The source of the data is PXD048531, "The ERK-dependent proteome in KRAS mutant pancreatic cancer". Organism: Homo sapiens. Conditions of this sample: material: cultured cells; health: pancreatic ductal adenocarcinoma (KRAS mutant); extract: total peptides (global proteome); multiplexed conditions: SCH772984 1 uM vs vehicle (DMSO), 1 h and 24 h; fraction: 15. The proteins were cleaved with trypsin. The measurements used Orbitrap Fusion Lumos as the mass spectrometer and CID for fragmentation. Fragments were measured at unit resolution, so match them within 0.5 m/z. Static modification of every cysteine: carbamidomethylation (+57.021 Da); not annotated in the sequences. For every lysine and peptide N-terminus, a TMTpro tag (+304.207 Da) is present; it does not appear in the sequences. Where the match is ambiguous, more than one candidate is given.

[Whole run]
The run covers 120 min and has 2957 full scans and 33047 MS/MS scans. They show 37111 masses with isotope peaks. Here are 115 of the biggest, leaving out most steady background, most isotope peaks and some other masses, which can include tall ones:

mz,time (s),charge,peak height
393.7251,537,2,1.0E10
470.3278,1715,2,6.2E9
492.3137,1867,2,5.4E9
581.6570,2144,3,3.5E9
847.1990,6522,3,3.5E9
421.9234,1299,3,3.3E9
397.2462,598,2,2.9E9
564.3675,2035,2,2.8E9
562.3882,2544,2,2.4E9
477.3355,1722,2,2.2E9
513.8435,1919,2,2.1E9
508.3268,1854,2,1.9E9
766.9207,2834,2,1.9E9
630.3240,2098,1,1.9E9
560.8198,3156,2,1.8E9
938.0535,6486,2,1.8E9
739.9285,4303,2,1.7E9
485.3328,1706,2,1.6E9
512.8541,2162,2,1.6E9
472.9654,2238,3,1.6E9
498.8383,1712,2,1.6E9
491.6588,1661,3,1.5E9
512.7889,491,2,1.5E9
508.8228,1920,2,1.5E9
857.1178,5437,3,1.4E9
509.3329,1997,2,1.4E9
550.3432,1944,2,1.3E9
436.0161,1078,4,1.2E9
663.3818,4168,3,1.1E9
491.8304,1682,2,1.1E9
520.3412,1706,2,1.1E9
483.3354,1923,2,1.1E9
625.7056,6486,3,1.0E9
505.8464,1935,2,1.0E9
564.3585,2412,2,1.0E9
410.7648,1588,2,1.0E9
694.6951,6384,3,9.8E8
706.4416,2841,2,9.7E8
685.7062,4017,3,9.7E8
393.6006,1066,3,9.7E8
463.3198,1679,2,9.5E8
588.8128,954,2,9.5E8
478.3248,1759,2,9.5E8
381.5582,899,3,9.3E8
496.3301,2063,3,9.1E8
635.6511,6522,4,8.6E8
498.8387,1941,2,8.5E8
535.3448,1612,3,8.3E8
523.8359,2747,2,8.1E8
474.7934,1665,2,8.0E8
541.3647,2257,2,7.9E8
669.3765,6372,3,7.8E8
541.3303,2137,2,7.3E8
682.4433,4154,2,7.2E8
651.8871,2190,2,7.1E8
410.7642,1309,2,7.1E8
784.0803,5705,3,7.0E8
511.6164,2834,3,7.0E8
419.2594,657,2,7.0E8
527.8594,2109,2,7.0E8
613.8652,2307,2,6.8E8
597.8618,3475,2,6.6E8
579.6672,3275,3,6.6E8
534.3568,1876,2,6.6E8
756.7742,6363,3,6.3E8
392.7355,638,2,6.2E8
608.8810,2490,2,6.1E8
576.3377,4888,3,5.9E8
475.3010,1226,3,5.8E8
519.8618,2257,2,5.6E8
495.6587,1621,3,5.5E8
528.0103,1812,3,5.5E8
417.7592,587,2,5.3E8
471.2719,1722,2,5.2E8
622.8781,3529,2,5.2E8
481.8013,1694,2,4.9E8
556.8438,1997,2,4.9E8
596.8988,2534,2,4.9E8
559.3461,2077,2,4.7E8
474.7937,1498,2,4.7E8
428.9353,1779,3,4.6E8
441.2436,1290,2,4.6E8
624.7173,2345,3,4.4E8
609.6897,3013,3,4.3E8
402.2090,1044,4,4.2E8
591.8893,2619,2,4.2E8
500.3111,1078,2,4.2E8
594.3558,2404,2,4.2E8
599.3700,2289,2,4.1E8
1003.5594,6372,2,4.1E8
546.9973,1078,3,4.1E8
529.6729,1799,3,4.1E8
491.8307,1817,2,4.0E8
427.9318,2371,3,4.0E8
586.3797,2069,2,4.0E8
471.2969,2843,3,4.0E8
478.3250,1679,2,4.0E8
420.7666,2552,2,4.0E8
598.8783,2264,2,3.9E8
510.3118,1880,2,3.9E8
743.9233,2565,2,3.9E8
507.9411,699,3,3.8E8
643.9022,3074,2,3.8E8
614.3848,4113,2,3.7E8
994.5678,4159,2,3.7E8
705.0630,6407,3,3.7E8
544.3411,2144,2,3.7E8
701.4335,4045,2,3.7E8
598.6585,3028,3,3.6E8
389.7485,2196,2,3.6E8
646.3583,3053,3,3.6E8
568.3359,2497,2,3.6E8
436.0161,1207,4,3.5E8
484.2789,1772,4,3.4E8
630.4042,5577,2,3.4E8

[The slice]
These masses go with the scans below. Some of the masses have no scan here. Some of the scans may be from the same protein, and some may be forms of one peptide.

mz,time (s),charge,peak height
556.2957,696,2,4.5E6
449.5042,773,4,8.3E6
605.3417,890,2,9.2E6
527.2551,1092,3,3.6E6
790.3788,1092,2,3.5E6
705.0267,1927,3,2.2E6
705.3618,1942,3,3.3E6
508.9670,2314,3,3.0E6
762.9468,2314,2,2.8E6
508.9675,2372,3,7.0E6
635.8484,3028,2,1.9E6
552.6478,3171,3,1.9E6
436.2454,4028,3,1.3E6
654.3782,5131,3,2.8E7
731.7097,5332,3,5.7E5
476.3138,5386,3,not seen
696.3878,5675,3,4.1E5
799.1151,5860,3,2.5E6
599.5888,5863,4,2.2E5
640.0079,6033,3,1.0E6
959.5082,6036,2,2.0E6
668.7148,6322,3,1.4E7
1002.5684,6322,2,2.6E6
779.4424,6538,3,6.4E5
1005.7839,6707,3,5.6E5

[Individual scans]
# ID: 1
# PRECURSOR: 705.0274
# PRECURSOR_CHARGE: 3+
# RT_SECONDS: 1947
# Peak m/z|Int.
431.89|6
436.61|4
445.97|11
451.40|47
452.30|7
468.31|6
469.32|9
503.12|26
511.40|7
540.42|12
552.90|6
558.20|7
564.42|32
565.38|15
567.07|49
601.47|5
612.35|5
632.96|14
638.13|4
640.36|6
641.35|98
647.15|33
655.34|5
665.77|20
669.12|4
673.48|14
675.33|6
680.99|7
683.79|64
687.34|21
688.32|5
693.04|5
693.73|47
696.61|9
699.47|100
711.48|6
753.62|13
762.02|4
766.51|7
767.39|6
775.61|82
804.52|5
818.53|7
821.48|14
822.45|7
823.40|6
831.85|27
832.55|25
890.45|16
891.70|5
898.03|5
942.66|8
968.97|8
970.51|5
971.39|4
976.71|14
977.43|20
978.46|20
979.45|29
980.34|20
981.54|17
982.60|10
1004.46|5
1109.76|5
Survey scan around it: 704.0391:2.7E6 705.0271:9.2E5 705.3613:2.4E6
Likeliest peptide: METSHNQCQELK, 99%
Fragment annotation:
b10^2: 775.61
b7^2: 567.07
y1: 451.40
b8^2: 647.15
y2: 564.42
b11^2: 831.85
b6^2: 503.12
y5: 981.54
b5: 890.45
y4: 821.48
b5^2: 445.97
y5 iso1: 982.60
y1 iso1: 452.30
y8^2: 680.99
y4 iso1: 822.45
y7^2: 612.35
b6: 1004.46
y6: 1109.76
y4-NH3: 804.52

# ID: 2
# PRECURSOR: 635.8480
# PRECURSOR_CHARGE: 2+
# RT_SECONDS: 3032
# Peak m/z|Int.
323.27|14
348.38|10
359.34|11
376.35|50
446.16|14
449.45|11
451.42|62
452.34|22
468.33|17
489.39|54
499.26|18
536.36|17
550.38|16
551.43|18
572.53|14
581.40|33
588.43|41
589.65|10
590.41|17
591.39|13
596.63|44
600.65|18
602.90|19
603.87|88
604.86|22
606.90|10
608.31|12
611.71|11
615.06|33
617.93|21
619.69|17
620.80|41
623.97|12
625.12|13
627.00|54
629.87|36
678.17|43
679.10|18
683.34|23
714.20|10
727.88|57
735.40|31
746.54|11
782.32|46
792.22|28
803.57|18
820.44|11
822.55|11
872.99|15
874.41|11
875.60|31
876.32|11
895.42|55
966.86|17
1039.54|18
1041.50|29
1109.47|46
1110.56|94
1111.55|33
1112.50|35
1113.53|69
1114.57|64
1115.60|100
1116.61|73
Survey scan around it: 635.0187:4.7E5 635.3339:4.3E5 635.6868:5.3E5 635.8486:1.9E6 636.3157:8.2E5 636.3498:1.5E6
Likeliest peptide: AIVFSGCGR, 99%
Fragment annotation:
y8: 895.42
b2: 489.39
parent-H2O^2: 627.00
b1: 376.35
y7: 782.32
b3: 588.43
b4: 735.40
y6: 683.34
b7: 1039.54
y5: 536.36
b5: 822.55

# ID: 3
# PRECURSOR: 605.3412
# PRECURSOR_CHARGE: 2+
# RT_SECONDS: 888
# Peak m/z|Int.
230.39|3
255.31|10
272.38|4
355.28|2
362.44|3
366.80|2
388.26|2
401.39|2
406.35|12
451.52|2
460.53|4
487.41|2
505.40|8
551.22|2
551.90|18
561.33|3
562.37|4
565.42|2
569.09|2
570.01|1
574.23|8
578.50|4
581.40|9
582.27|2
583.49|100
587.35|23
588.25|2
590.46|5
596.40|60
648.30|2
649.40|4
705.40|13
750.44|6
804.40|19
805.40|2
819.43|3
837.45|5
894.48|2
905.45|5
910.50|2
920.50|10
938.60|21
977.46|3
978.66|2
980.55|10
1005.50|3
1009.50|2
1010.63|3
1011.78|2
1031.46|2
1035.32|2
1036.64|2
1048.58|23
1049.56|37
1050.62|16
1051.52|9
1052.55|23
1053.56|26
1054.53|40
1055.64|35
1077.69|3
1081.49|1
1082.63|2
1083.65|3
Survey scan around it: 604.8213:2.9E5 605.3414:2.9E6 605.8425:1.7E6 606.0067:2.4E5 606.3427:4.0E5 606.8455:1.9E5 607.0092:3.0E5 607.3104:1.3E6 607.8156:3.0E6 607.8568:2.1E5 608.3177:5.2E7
Likeliest peptide: TVGSTSTPR, 99%
Fragment annotation:
parent-H2O^2: 596.40
b7: 938.60
y8: 804.40
y7: 705.40
b1: 406.35
b7-H2O: 920.50
b2: 505.40
b5: 750.44
b6: 837.45
b3: 562.37
b4: 649.40
b6-H2O: 819.43
y5: 561.33
b2-H2O: 487.41
y6: 648.30
y8 iso1: 805.40

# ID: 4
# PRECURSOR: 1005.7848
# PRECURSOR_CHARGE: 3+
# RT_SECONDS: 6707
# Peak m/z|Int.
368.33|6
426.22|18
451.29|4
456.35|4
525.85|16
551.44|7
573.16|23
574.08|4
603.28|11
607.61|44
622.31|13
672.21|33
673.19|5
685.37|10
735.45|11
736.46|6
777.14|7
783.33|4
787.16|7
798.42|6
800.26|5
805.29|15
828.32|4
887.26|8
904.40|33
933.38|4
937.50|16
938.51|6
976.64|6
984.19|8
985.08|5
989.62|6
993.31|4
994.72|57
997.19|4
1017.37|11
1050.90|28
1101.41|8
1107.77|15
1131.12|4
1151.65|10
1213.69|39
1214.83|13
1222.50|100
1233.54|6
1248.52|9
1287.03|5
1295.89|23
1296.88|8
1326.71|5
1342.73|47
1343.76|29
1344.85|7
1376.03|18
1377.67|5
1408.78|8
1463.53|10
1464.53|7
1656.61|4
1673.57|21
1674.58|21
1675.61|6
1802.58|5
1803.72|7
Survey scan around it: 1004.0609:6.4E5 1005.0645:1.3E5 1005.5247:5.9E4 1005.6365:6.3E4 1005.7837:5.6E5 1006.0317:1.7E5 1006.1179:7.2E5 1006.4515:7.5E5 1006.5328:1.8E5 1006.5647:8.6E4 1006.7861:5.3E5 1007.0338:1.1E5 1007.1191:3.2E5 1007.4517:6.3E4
Likeliest peptide: FVAISDLYEPIDDGCESQVFCSC, 99%
Fragment annotation:
b19^2: 1222.50
b9: 1342.73
b8^2: 607.61
b8: 1213.69
y5: 672.21
b9 iso1: 1343.76
y4: 573.16
b20^2: 1295.89
y14 iso1: 1674.58
y14: 1673.57
y3: 426.22
b21^2: 1376.03
b7^2: 525.85
b6: 937.50
b8 iso1: 1214.83
b3: 622.31
b4: 735.45
y12: 1463.53
y7: 887.26
b2: 551.44
y12 iso1: 1464.53
b11^2: 777.14
y10: 1233.54
b6 iso1: 938.51
b4 iso1: 736.46
y5 iso1: 673.19
y15: 1802.58
y6: 800.26
y4 iso1: 574.08
y14-H2O^2: 828.32
y14-NH3: 1656.61
y6-NH3: 783.33

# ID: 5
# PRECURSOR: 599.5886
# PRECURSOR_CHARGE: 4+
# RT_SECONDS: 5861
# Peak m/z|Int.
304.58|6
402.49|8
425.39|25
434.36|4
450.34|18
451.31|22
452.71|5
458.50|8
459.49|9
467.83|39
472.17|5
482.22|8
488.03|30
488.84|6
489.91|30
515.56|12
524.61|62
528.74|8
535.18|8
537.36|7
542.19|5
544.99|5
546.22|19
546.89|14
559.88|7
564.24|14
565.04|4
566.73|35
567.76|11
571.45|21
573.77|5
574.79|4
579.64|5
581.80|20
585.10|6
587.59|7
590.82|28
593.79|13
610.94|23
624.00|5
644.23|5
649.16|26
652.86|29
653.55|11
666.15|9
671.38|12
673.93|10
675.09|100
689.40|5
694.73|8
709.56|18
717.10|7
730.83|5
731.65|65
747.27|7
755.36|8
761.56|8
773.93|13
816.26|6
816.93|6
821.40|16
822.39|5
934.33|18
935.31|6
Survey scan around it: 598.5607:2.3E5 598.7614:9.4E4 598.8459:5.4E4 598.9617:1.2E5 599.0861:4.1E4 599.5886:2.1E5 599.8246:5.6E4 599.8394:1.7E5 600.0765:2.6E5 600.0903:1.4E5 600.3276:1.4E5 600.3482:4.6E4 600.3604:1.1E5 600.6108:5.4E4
Likeliest peptide: EENSGLLQELEELRK, 99%
Fragment annotation:
y8^2: 675.09
y9^2: 731.65
b7^2: 524.61
b6^2: 467.83
y9^3: 488.03
y5^2: 489.91
b9^2: 652.86
y4^2: 425.39
y7^2: 610.94
y1: 451.31
b6: 934.33
b10^2: 709.56
b5: 821.40
b11^2: 773.93
b6 iso1: 935.31
b5 iso1: 822.39

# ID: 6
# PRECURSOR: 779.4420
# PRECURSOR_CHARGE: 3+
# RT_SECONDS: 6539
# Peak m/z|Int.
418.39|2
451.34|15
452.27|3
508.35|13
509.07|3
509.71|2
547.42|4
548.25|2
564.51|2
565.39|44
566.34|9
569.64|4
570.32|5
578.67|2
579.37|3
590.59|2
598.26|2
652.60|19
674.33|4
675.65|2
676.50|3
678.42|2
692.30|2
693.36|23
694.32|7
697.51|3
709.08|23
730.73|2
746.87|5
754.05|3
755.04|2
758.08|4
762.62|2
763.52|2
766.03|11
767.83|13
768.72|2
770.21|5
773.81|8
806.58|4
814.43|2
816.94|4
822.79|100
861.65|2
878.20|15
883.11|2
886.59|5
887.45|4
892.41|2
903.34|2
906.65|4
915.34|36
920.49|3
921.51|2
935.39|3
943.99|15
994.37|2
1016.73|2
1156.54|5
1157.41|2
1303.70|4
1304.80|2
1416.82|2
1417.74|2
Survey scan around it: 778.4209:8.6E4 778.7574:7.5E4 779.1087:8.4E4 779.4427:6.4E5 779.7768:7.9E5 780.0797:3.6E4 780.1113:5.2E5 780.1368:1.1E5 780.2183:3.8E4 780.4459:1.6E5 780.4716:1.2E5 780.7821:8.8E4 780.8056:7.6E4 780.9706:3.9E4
Likeliest peptide: IEPFTTYFLNLQGGK, 99%
Fragment annotation:
b11^2: 822.79
y3: 565.39
b13^2: 915.34
y4: 693.36
b9^2: 709.08
b8^2: 652.60
b14^2: 943.99
y1: 451.34
y2: 508.35
b10^2: 766.03
y3 iso1: 566.34
y4 iso1: 694.32
b7: 1156.54
y5: 806.58
b8: 1303.70
y1 iso1: 452.27
y6: 920.49
y4-NH3: 676.50
a4: 763.52
b1: 418.39
b8 iso1: 1304.80
b7 iso1: 1157.41
b9: 1416.82
y6 iso1: 921.51

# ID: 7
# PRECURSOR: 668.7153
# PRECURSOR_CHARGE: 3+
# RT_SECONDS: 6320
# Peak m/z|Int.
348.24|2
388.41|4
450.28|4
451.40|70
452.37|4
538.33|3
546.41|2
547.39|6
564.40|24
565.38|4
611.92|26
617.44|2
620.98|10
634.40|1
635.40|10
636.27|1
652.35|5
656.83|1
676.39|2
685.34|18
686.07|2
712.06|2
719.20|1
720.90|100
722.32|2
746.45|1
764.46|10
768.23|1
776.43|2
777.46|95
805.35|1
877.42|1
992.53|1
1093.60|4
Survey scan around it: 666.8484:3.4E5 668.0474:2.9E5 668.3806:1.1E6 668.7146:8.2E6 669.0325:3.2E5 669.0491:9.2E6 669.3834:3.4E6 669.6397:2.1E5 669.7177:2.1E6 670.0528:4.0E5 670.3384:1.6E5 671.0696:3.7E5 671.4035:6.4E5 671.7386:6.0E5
Likeliest peptide: FLSPQDTFEALK, 99%
Fragment annotation:
y1: 451.40
b8-H2O^2: 611.92
y2: 564.40
b9^2: 685.34
y4: 764.46
b8^2: 620.98
y3: 635.40
b3: 652.35
b2: 565.38
b7: 1093.60
b7-H2O^2: 538.33
b9-H2O^2: 676.39
y3-H2O: 617.44
y3 iso1: 636.27
b6: 992.53

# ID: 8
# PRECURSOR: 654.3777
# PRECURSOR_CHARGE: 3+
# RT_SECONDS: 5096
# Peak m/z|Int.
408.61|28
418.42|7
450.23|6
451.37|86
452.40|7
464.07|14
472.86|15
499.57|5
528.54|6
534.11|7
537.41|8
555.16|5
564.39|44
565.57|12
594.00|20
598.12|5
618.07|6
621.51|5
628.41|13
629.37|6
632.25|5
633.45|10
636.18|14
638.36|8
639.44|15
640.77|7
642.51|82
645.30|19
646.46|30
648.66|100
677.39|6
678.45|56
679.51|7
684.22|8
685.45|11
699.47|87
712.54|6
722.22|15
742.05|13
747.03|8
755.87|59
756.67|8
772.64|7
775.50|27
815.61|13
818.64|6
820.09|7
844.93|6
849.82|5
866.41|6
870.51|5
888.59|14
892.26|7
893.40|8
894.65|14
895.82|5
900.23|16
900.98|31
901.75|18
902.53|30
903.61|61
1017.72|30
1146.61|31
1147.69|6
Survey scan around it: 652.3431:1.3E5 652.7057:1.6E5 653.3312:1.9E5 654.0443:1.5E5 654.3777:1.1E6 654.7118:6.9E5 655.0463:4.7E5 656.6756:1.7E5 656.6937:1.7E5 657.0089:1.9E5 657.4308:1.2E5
Likeliest peptide: ILDEIEEHNIK, 99%
Fragment annotation:
parent-H2O^3: 648.66
b9^2: 699.47
y1: 451.37
b8^2: 642.51
b10^2: 755.87
y3: 678.45
y2: 564.39
b7: 1146.61
b3: 646.46
b6: 1017.72
b4: 775.50
y7^2: 594.00
y5^2: 472.86
b5: 888.59
b3-H2O: 628.41
y4: 815.61
y2 iso1: 565.57
b8-H2O^2: 633.45
b10-H2O^2: 747.03
y6^2: 537.41
y1 iso1: 452.40
b1: 418.42
y3 iso1: 679.51
y10^2: 772.64
b7 iso1: 1147.69
b3-H2O iso1: 629.37

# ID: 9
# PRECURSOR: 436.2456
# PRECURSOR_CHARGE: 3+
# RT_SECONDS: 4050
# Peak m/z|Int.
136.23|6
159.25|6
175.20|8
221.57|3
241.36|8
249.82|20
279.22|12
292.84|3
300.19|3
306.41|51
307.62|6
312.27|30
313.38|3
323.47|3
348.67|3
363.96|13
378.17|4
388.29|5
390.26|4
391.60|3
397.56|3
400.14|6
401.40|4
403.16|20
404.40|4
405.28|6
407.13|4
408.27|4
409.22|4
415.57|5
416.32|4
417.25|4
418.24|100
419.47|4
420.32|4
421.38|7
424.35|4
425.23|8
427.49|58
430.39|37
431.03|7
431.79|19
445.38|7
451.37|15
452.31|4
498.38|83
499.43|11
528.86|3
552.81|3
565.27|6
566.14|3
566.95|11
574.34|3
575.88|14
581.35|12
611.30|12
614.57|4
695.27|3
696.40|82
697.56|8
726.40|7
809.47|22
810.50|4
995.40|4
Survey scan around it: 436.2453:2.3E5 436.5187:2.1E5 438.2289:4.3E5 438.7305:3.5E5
Likeliest peptide: IYDIWHR, 99%
Fragment annotation:
b1: 418.24
y3 or b5^2: 498.38
b3: 696.40
y4^2: 306.41
parent-H2O^3: 430.39
y2: 312.27
b4: 809.47
y3^2: 249.82
y5^2: 363.96
y4: 611.30
b2: 581.35
b6^2: 566.95
b3 iso1: 697.56
y1: 175.20
y6^2: 445.38
y5: 726.40
Y immonium: 136.23
b4^2: 405.28
a1: 390.26
b4 iso1: 810.50

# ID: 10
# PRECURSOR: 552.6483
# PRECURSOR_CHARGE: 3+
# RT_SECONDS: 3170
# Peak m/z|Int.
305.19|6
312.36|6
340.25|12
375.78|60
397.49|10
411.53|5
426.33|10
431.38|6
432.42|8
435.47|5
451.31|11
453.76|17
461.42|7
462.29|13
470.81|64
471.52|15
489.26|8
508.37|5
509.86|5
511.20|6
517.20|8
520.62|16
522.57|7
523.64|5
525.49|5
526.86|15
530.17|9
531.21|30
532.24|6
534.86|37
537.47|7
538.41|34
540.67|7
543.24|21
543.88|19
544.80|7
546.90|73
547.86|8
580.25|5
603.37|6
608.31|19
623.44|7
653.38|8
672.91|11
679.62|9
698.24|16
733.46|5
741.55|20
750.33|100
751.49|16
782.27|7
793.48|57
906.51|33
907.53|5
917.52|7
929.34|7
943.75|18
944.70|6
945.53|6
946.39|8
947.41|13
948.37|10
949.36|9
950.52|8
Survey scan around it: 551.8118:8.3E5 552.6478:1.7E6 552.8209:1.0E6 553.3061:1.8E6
Likeliest peptide: VGFANLPNQVHR, 99%
Fragment annotation:
y6: 750.33
parent-H2O^3: 546.90
y6^2: 375.78
b5: 793.48
b6: 906.51
b11^2: 741.55
b3: 608.31
b6^2: 453.76
y6 iso1: 751.49
b10^2: 672.91
y7^2: 432.42
y5: 653.38
y8^2: 489.26
b9^2: 623.44
b2: 461.42
b6 iso1: 907.53
a3: 580.25

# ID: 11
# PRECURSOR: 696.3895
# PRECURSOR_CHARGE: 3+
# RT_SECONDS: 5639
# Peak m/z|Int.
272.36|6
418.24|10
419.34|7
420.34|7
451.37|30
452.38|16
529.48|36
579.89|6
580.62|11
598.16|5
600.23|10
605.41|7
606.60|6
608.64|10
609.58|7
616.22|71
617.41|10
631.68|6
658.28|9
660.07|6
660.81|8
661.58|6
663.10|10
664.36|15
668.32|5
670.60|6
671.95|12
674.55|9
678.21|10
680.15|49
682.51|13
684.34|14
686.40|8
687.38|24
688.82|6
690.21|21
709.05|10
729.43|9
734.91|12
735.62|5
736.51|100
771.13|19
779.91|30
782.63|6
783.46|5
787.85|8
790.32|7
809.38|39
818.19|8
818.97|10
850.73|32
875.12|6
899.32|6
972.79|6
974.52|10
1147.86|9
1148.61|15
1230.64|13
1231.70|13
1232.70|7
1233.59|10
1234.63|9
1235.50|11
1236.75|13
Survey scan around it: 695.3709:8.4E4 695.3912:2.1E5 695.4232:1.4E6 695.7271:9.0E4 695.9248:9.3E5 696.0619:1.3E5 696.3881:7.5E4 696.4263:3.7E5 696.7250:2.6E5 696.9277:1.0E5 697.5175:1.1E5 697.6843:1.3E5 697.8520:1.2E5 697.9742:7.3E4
Likeliest peptide: IQAQFGPLAQLSPQER, 99%
Fragment annotation:
b11^2: 736.51
y5: 616.22
b10^2: 680.15
y4: 529.48
b12^2: 779.91
b12-H2O^2 or y14^2: 771.13
b9: 1230.64
y12^2: 671.95
b8^2: 580.62
b3-NH3: 600.23
b1: 418.24
y6: 729.43

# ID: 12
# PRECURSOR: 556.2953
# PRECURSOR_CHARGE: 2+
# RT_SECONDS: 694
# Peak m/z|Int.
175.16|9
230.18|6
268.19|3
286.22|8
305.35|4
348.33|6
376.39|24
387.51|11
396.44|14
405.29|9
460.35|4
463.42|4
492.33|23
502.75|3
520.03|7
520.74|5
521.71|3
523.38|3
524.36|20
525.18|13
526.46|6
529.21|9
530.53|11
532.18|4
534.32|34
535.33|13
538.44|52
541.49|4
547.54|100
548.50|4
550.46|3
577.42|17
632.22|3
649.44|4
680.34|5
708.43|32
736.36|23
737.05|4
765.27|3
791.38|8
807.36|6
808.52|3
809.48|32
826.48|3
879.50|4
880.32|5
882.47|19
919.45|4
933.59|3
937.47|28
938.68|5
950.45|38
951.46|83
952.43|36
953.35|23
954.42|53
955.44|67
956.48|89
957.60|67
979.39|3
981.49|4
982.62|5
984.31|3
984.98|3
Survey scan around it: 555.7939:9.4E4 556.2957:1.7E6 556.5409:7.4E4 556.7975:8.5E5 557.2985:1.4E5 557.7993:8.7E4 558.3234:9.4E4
Likeliest peptide: ASNMTQR, 99%
Fragment annotation:
parent-H2O^2: 547.54
b5: 809.48
b4: 708.43
b6: 937.47
b1: 376.39
y6: 736.36
b3: 577.42
y4: 535.33
y1: 175.16
b5-H2O: 791.38
y2-NH3: 286.22
a1: 348.33
b2: 463.42
b6-H2O: 919.45
y5: 649.44
y4^2: 268.19

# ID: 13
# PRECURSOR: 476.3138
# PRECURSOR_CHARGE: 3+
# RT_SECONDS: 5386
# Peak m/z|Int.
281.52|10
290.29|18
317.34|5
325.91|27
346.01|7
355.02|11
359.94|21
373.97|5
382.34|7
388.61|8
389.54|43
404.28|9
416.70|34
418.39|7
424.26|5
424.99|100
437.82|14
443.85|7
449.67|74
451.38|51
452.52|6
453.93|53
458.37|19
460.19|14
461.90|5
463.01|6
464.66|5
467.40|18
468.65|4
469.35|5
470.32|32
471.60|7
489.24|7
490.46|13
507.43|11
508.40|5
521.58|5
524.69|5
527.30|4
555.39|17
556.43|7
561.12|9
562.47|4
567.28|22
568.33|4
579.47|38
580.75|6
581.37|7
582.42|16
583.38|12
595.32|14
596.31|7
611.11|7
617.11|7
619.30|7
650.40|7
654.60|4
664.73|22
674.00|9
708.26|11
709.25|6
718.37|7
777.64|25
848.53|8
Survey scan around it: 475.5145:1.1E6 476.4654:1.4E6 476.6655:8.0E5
Likeliest peptide: LFVIAQK, 90%
Fragment annotation:
b5^2: 424.99
y1: 451.38
b4^2: 389.54
y2: 579.47
parent-H2O^3: 470.32
y3^2: 325.91
b4: 777.64
y2^2: 290.29
b5: 848.53
y3: 650.40
b1: 418.39
y4^2: 382.34
y1 iso1: 452.52

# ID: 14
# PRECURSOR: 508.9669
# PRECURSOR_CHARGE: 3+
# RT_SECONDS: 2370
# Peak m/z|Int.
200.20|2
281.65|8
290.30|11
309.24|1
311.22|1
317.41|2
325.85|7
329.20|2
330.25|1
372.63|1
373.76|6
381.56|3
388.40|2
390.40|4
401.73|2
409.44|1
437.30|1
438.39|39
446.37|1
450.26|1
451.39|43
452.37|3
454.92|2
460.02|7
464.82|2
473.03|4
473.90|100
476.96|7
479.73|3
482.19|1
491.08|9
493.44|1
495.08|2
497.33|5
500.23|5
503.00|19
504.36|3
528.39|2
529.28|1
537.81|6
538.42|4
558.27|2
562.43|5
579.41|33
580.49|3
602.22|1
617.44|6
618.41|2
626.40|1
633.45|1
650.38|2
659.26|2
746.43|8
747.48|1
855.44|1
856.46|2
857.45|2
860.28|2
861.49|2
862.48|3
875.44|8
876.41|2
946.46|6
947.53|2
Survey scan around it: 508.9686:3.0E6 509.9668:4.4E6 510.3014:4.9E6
Likeliest peptide: QALEEAQK, 99%
Fragment annotation:
b6^2: 473.90
y1: 451.39
b5^2: 438.39
y2: 579.41
y2^2: 290.30
b4: 746.43
b5: 875.44
y3^2: 325.85
b6: 946.46
b4^2: 373.76
b3: 617.44
y2-NH3: 562.43
y4^2: 390.40
b2: 504.36
y1 iso1: 452.37
y2 iso1: 580.49
y3: 650.38
y5^2: 454.92
b3 iso1: 618.41
b5 iso1: 876.41
b6 iso1: 947.53
b4 iso1: 747.48

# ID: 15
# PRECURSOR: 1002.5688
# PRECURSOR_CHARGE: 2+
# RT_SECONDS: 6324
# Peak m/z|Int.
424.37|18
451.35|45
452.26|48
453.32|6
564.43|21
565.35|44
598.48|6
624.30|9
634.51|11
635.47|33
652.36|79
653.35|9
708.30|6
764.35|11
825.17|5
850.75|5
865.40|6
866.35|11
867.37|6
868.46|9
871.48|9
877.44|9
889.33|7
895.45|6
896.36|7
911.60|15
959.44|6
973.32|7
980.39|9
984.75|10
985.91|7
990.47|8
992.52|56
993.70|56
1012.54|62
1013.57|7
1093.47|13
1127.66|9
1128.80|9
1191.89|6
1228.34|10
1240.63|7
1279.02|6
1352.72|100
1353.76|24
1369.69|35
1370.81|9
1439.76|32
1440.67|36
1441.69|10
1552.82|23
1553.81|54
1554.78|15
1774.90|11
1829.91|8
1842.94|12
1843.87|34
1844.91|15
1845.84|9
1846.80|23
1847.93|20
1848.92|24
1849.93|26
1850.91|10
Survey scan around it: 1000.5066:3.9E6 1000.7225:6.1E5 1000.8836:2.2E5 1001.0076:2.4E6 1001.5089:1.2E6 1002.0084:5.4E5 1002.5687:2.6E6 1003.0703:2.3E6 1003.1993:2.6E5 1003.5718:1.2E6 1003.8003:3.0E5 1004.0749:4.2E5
Same neutral mass as scan 7, at another charge and at about the same time. Shared peaks include scan 7's b2, b3, b6, b7, y1, y2, y3 and y4.
Likeliest peptide: FLSPQDTFEALK, 99%
Fragment annotation:
y9: 1352.72
b3: 652.36
y6: 1012.54
b6: 992.52
parent-H2O^2: 993.70
b11: 1553.81
b1: 452.26
y1: 451.35
b2: 565.35
b10: 1440.67
b9: 1369.69
y3: 635.47
y10: 1439.76
y9 iso1: 1353.76
y11: 1552.82
y2: 564.43
a1: 424.37
b11 iso1: 1554.78
y5: 911.60
b7: 1093.47
b3-H2O: 634.51
y4: 764.35
b10 iso1: 1441.69
b5: 877.44
b3 iso1: 653.35
b9 iso1: 1370.81
a3: 624.30
y7: 1127.66
b8: 1240.63
y6 iso1: 1013.57
b1 iso1: 453.32

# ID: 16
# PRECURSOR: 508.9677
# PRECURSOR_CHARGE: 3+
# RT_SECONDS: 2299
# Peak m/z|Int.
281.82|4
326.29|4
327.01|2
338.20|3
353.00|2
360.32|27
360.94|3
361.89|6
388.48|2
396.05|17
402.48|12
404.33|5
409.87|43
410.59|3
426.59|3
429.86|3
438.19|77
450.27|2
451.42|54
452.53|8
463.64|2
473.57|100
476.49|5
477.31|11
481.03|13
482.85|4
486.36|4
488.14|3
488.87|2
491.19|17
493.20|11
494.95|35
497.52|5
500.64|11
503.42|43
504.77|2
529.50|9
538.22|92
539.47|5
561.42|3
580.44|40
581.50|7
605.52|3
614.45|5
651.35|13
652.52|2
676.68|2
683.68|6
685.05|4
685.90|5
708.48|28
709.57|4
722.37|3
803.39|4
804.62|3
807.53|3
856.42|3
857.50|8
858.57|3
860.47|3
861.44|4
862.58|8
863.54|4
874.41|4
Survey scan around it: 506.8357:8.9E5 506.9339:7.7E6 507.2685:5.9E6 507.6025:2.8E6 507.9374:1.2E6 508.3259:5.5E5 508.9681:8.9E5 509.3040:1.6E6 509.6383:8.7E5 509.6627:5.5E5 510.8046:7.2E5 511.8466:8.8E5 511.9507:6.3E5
Likeliest peptide: QQLEAAEK, 98%
Fragment annotation:
b6^2: 473.57
b7^2: 538.22
b5^2: 438.19
y1: 451.42
parent-H2O^3: 503.42
y2: 580.44
y3: 651.35
b4^2: 402.48
y1 iso1: 452.53
y2 iso1: 581.50
b4: 803.39
b5: 874.41
b2: 561.42
y3 iso1: 652.52

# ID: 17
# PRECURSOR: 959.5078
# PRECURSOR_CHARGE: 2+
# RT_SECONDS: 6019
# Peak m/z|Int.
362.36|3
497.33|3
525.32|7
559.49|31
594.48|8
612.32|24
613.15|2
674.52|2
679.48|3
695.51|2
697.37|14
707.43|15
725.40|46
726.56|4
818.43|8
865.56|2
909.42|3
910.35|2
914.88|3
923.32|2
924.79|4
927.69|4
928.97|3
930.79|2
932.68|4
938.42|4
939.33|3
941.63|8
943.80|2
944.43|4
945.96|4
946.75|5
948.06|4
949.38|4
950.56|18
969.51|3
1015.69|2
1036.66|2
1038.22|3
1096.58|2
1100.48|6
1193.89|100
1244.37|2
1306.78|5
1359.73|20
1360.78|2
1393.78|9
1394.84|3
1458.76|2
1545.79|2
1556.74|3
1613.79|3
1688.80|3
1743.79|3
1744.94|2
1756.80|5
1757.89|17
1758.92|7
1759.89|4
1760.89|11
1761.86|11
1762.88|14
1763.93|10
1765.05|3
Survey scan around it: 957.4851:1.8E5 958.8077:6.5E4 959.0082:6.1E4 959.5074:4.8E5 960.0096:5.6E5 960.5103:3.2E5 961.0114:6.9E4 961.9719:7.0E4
Likeliest peptide: GYSIPFMGSDVSVVR, 99%
Fragment annotation:
y11: 1193.89
b4: 725.40
y5: 559.49
b3: 612.32
b10: 1359.73
parent-H2O^2: 950.56
b4-H2O: 707.43
a4 or y13^2: 697.37
y13: 1393.78
a6: 941.63
y8: 818.43
b3-H2O: 594.48
b2: 525.32
b7: 1100.48
y12: 1306.78
y9: 949.38
b4 iso1: 726.56
a2: 497.33
b6: 969.51
y14: 1556.74
b14: 1743.79
y13 iso1: 1394.84
b1: 362.36
b10 iso1: 1360.78
b3 iso1: 613.15
b12: 1545.79
b14 iso1: 1744.94
y6: 674.52
y10: 1096.58
b11: 1458.76

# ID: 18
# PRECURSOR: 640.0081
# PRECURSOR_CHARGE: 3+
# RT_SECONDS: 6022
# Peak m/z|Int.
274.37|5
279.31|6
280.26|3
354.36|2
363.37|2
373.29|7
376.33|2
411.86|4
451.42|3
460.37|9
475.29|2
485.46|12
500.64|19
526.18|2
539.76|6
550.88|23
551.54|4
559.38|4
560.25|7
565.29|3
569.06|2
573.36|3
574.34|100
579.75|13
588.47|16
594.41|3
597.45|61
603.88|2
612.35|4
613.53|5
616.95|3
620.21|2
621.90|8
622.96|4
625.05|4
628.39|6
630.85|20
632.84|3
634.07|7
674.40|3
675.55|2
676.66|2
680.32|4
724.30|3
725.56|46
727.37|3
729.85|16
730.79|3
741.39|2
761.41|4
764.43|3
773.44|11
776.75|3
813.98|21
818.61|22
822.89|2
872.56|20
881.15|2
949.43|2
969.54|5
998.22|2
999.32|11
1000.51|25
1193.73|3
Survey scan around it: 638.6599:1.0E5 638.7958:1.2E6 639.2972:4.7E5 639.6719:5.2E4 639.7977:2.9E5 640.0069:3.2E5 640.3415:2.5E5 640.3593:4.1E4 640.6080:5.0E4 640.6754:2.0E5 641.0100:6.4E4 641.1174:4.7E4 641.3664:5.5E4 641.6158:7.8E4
Same neutral mass as scan 17, at another charge and at about the same time. Recurring here: scan 17's b3, b4, b6, y5, y6, y8, y9 and y11.
Likeliest peptide: GYSIPFMGSDVSVVR, 99%
Fragment annotation:
y11^2: 597.45
b4: 725.56
b7^2: 550.88
y8: 818.61
b13-H2O^2: 813.98
b14^2: 872.56
y11-H2O^2: 588.47
b11^2: 729.85
b8^2: 579.75
b6^2: 485.46
b12^2: 773.44
y4: 460.37
y3: 373.29
b6: 969.54
y2: 274.37
y7: 761.41
y5: 559.38
b3: 612.35
b3-H2O: 594.41
y11: 1193.73
y6: 674.40
y9^2: 475.29
y9: 949.43

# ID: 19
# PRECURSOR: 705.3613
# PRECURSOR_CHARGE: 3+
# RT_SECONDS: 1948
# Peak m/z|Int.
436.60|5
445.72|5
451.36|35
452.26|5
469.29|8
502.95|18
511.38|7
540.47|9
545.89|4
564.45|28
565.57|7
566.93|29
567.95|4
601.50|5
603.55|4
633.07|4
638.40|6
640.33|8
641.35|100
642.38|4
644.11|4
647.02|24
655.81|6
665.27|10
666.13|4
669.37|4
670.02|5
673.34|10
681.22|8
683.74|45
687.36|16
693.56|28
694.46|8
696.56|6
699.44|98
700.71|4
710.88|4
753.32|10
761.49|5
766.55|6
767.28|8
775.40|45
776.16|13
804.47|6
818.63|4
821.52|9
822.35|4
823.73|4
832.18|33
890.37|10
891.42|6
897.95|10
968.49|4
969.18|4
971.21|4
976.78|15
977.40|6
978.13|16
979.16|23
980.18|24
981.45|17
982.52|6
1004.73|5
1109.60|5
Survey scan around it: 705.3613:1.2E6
Likeliest peptide: METSHNQCQELK at M+1, 99%
Fragment annotation:
parent-H2O^3: 699.44
y1: 451.36
b11^2: 832.18
b7^2: 566.93
y2: 564.45
y3: 693.56
b8^2: 647.02
b6^2: 502.95
y5: 981.45
b5: 890.37
b4: 753.32
y4: 821.52
y8^2: 681.22
y3 iso1: 694.46
y2 iso1: 565.57
y5 iso1: 982.52
b5 iso1: 891.42
y1 iso1: 452.26
y6: 1109.60
y4 iso1: 822.35
b9^2: 710.88

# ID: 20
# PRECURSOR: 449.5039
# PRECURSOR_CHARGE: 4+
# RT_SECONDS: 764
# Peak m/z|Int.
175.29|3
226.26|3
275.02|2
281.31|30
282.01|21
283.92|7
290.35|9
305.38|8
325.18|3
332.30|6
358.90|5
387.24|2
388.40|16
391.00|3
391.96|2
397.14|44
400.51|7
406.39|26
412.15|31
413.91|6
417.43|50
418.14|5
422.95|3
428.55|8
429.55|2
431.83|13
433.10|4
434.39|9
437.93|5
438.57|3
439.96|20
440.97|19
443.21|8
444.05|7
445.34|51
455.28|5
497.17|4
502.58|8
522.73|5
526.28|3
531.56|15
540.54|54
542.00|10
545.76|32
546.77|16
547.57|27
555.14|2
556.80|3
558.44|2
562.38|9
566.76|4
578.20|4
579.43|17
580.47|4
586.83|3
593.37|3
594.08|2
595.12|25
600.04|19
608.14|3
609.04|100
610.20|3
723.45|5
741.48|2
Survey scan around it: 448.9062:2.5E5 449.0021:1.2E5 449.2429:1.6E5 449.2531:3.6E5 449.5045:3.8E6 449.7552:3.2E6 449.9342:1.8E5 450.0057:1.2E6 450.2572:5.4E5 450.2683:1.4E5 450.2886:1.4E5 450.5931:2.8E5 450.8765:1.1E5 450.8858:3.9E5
Likeliest peptide: SRDEVTSHQK, 95%
Fragment annotation:
b8^2: 609.04
b7^2: 540.54
parent-H2O^4: 445.34
b4^2: 397.14
b8^3: 406.39
b8-H2O^2: 600.04
y2: 579.43
y2^2: 290.35
y1-NH3: 434.39
y2-NH3: 562.38
y2 iso1: 580.47

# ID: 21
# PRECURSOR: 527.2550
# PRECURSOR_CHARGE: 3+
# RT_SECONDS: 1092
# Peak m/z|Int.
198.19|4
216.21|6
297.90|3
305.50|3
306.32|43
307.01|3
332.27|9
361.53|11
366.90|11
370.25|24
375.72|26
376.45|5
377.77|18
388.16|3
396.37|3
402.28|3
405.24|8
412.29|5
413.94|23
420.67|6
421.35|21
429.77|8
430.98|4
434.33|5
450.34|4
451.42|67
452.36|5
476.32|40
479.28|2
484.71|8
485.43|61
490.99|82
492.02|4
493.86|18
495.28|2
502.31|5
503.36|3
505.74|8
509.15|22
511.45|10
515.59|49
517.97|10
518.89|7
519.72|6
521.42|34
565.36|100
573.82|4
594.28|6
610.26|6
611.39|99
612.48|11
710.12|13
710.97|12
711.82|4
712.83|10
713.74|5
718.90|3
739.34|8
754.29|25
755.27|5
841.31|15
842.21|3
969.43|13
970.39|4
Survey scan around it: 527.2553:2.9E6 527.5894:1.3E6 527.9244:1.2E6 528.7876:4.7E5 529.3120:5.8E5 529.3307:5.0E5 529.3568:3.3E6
Likeliest peptide: ECCSQCK, 99%
Fragment annotation:
b6^2: 565.36
y2: 611.39
y1: 451.42
b5^2: 485.43
y2^2: 306.32
b5-H2O^2: 476.32
parent-H2O^3: 521.42
b3: 754.29
y3^2: 370.25
y4^2: 413.94
b4^2: 421.35
y5^2: 493.86
b3^2: 377.77
b4: 841.31
b5: 969.43
y2 iso1: 612.48
y3: 739.34
b2: 594.28
b3 iso1: 755.27
y1 iso1: 452.36
b5 iso1: 970.39
y6^2: 573.82
b4 iso1: 842.21

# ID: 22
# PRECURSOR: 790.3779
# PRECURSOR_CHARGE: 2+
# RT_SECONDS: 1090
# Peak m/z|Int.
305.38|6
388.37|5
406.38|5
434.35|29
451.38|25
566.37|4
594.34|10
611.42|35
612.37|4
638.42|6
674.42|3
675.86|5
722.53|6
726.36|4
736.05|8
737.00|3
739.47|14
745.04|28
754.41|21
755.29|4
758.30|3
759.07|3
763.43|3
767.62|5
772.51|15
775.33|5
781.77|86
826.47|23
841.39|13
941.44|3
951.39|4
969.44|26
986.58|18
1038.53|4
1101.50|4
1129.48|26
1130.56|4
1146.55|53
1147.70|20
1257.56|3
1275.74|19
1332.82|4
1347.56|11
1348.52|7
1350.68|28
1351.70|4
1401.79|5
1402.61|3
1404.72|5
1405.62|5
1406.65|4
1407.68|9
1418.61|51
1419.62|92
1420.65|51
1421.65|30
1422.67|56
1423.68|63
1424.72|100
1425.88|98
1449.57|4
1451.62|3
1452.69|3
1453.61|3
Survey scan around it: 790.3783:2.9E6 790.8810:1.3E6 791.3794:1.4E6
The same neutral mass as scan 21, in a different charge state and at about the same time. Shared peaks include that scan's b2, b3, b4, b5, y1, y2 and y3.
Likeliest peptide: ECCSQCK, 99%
Fragment annotation:
parent-H2O^2: 781.77
y6: 1146.55
y2: 611.42
b1: 434.35
b5: 969.44
b6: 1129.48
y1: 451.38
y4: 826.47
b3: 754.41
y6 iso1: 1147.70
y5: 986.58
y3: 739.47
b4: 841.39
b2: 594.34
y3-NH3: 722.53
a1: 406.38
b6 iso1: 1130.56
y2 iso1: 612.37
b3 iso1: 755.29
b5-H2O: 951.39
a6: 1101.50
a3: 726.36
a2: 566.37
a5: 941.44

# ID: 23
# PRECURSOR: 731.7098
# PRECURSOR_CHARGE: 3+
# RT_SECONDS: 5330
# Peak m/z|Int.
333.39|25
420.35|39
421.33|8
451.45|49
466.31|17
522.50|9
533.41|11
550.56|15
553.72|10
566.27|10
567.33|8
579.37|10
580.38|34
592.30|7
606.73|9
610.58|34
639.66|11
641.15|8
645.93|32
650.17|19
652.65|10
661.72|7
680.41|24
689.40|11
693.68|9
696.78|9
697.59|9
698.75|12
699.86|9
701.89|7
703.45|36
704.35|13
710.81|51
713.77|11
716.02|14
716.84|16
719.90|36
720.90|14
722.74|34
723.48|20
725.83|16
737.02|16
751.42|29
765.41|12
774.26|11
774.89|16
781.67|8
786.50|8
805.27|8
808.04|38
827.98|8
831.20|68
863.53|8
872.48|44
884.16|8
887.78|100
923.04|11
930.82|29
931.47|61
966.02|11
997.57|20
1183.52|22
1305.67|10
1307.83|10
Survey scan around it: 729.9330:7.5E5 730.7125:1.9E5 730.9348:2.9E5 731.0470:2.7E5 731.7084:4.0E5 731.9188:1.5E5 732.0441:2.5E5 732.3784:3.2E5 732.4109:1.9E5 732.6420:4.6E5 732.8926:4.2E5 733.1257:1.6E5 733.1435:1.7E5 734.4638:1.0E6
Likeliest peptide: CGPDGGEEIASIGILSSAR, 90%
Fragment annotation:
b15^2: 887.78
b14^2: 831.20
b16^2: 931.47
y4: 420.35
y7: 703.45
b9^2: 610.58
b10^2: 645.93
y3: 333.39
b11-H2O^2: 680.41
b12-H2O^2: 737.02
parent-H2O^3: 725.83
y7 iso1: 704.35
b13-H2O^2: 765.41
b11^2: 689.40
y5: 533.41
b2: 522.50
y4 iso1: 421.33
y14^2: 701.89

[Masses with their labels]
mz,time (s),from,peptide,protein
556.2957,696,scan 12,ASNMTQR,LRBA
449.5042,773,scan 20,SRDEVTSHQK,CLIP1
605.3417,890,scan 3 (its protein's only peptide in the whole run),TVGSTSTPR,PKMYT1 (rests on one peptide)
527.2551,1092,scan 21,ECCSQCK,USP48
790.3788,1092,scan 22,ECCSQCK,USP48
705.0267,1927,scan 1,METSHNQCQELK,CLIP1
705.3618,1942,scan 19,METSHNQCQELK at M+1,CLIP1
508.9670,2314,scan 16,QQLEAAEK,CLIP1
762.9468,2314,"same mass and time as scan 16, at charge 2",QQLEAAEK,CLIP1
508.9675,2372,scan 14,QALEEAQK,VPS53
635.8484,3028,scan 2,AIVFSGCGR,RPP25
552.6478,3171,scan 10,VGFANLPNQVHR,SEPTIN2
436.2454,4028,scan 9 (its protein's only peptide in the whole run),IYDIWHR,CHD5 (rests on one peptide)
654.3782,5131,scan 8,ILDEIEEHNIK,SEPTIN2
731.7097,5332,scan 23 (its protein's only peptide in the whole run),CGPDGGEEIASIGILSSAR,PAAT (rests on one peptide)
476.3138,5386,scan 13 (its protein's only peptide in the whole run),LFVIAQK,UTP11 (rests on one peptide)
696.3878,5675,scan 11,IQAQFGPLAQLSPQER,STAT5B
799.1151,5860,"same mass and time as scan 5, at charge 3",EENSGLLQELEELRK,CLIP1
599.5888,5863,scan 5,EENSGLLQELEELRK,CLIP1
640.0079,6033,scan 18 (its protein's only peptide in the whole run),GYSIPFMGSDVSVVR,SCCPDH (rests on one peptide)
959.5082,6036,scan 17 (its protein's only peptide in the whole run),GYSIPFMGSDVSVVR,SCCPDH (rests on one peptide)
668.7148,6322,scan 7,FLSPQDTFEALK,RBM12
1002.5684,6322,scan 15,FLSPQDTFEALK,RBM12
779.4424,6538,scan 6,IEPFTTYFLNLQGGK,LRBA
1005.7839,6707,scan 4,FVAISDLYEPIDDGCESQVFCSC,GDI1

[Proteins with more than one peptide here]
- Scans 1, 5, 16, 19 and 20: 4 peptides of CAP-Gly domain-containing linker protein 1 (CLIP1, P30622). These scans cover residues 795-802, 1015-1026, 1063-1077 and 1189-1198 of its 1438 residues.
- Scans 6 and 12: 2 peptides of Lipopolysaccharide-responsive and beige-like anchor protein (LRBA, P50851). These scans cover residues 2208-2214 and 2318-2332 of its 2863 residues.
- Scans 8 and 10: 2 peptides of Septin-2 (SEPTIN2, Q15019). These scans cover residues 18-29 and 199-209 of its 361 residues.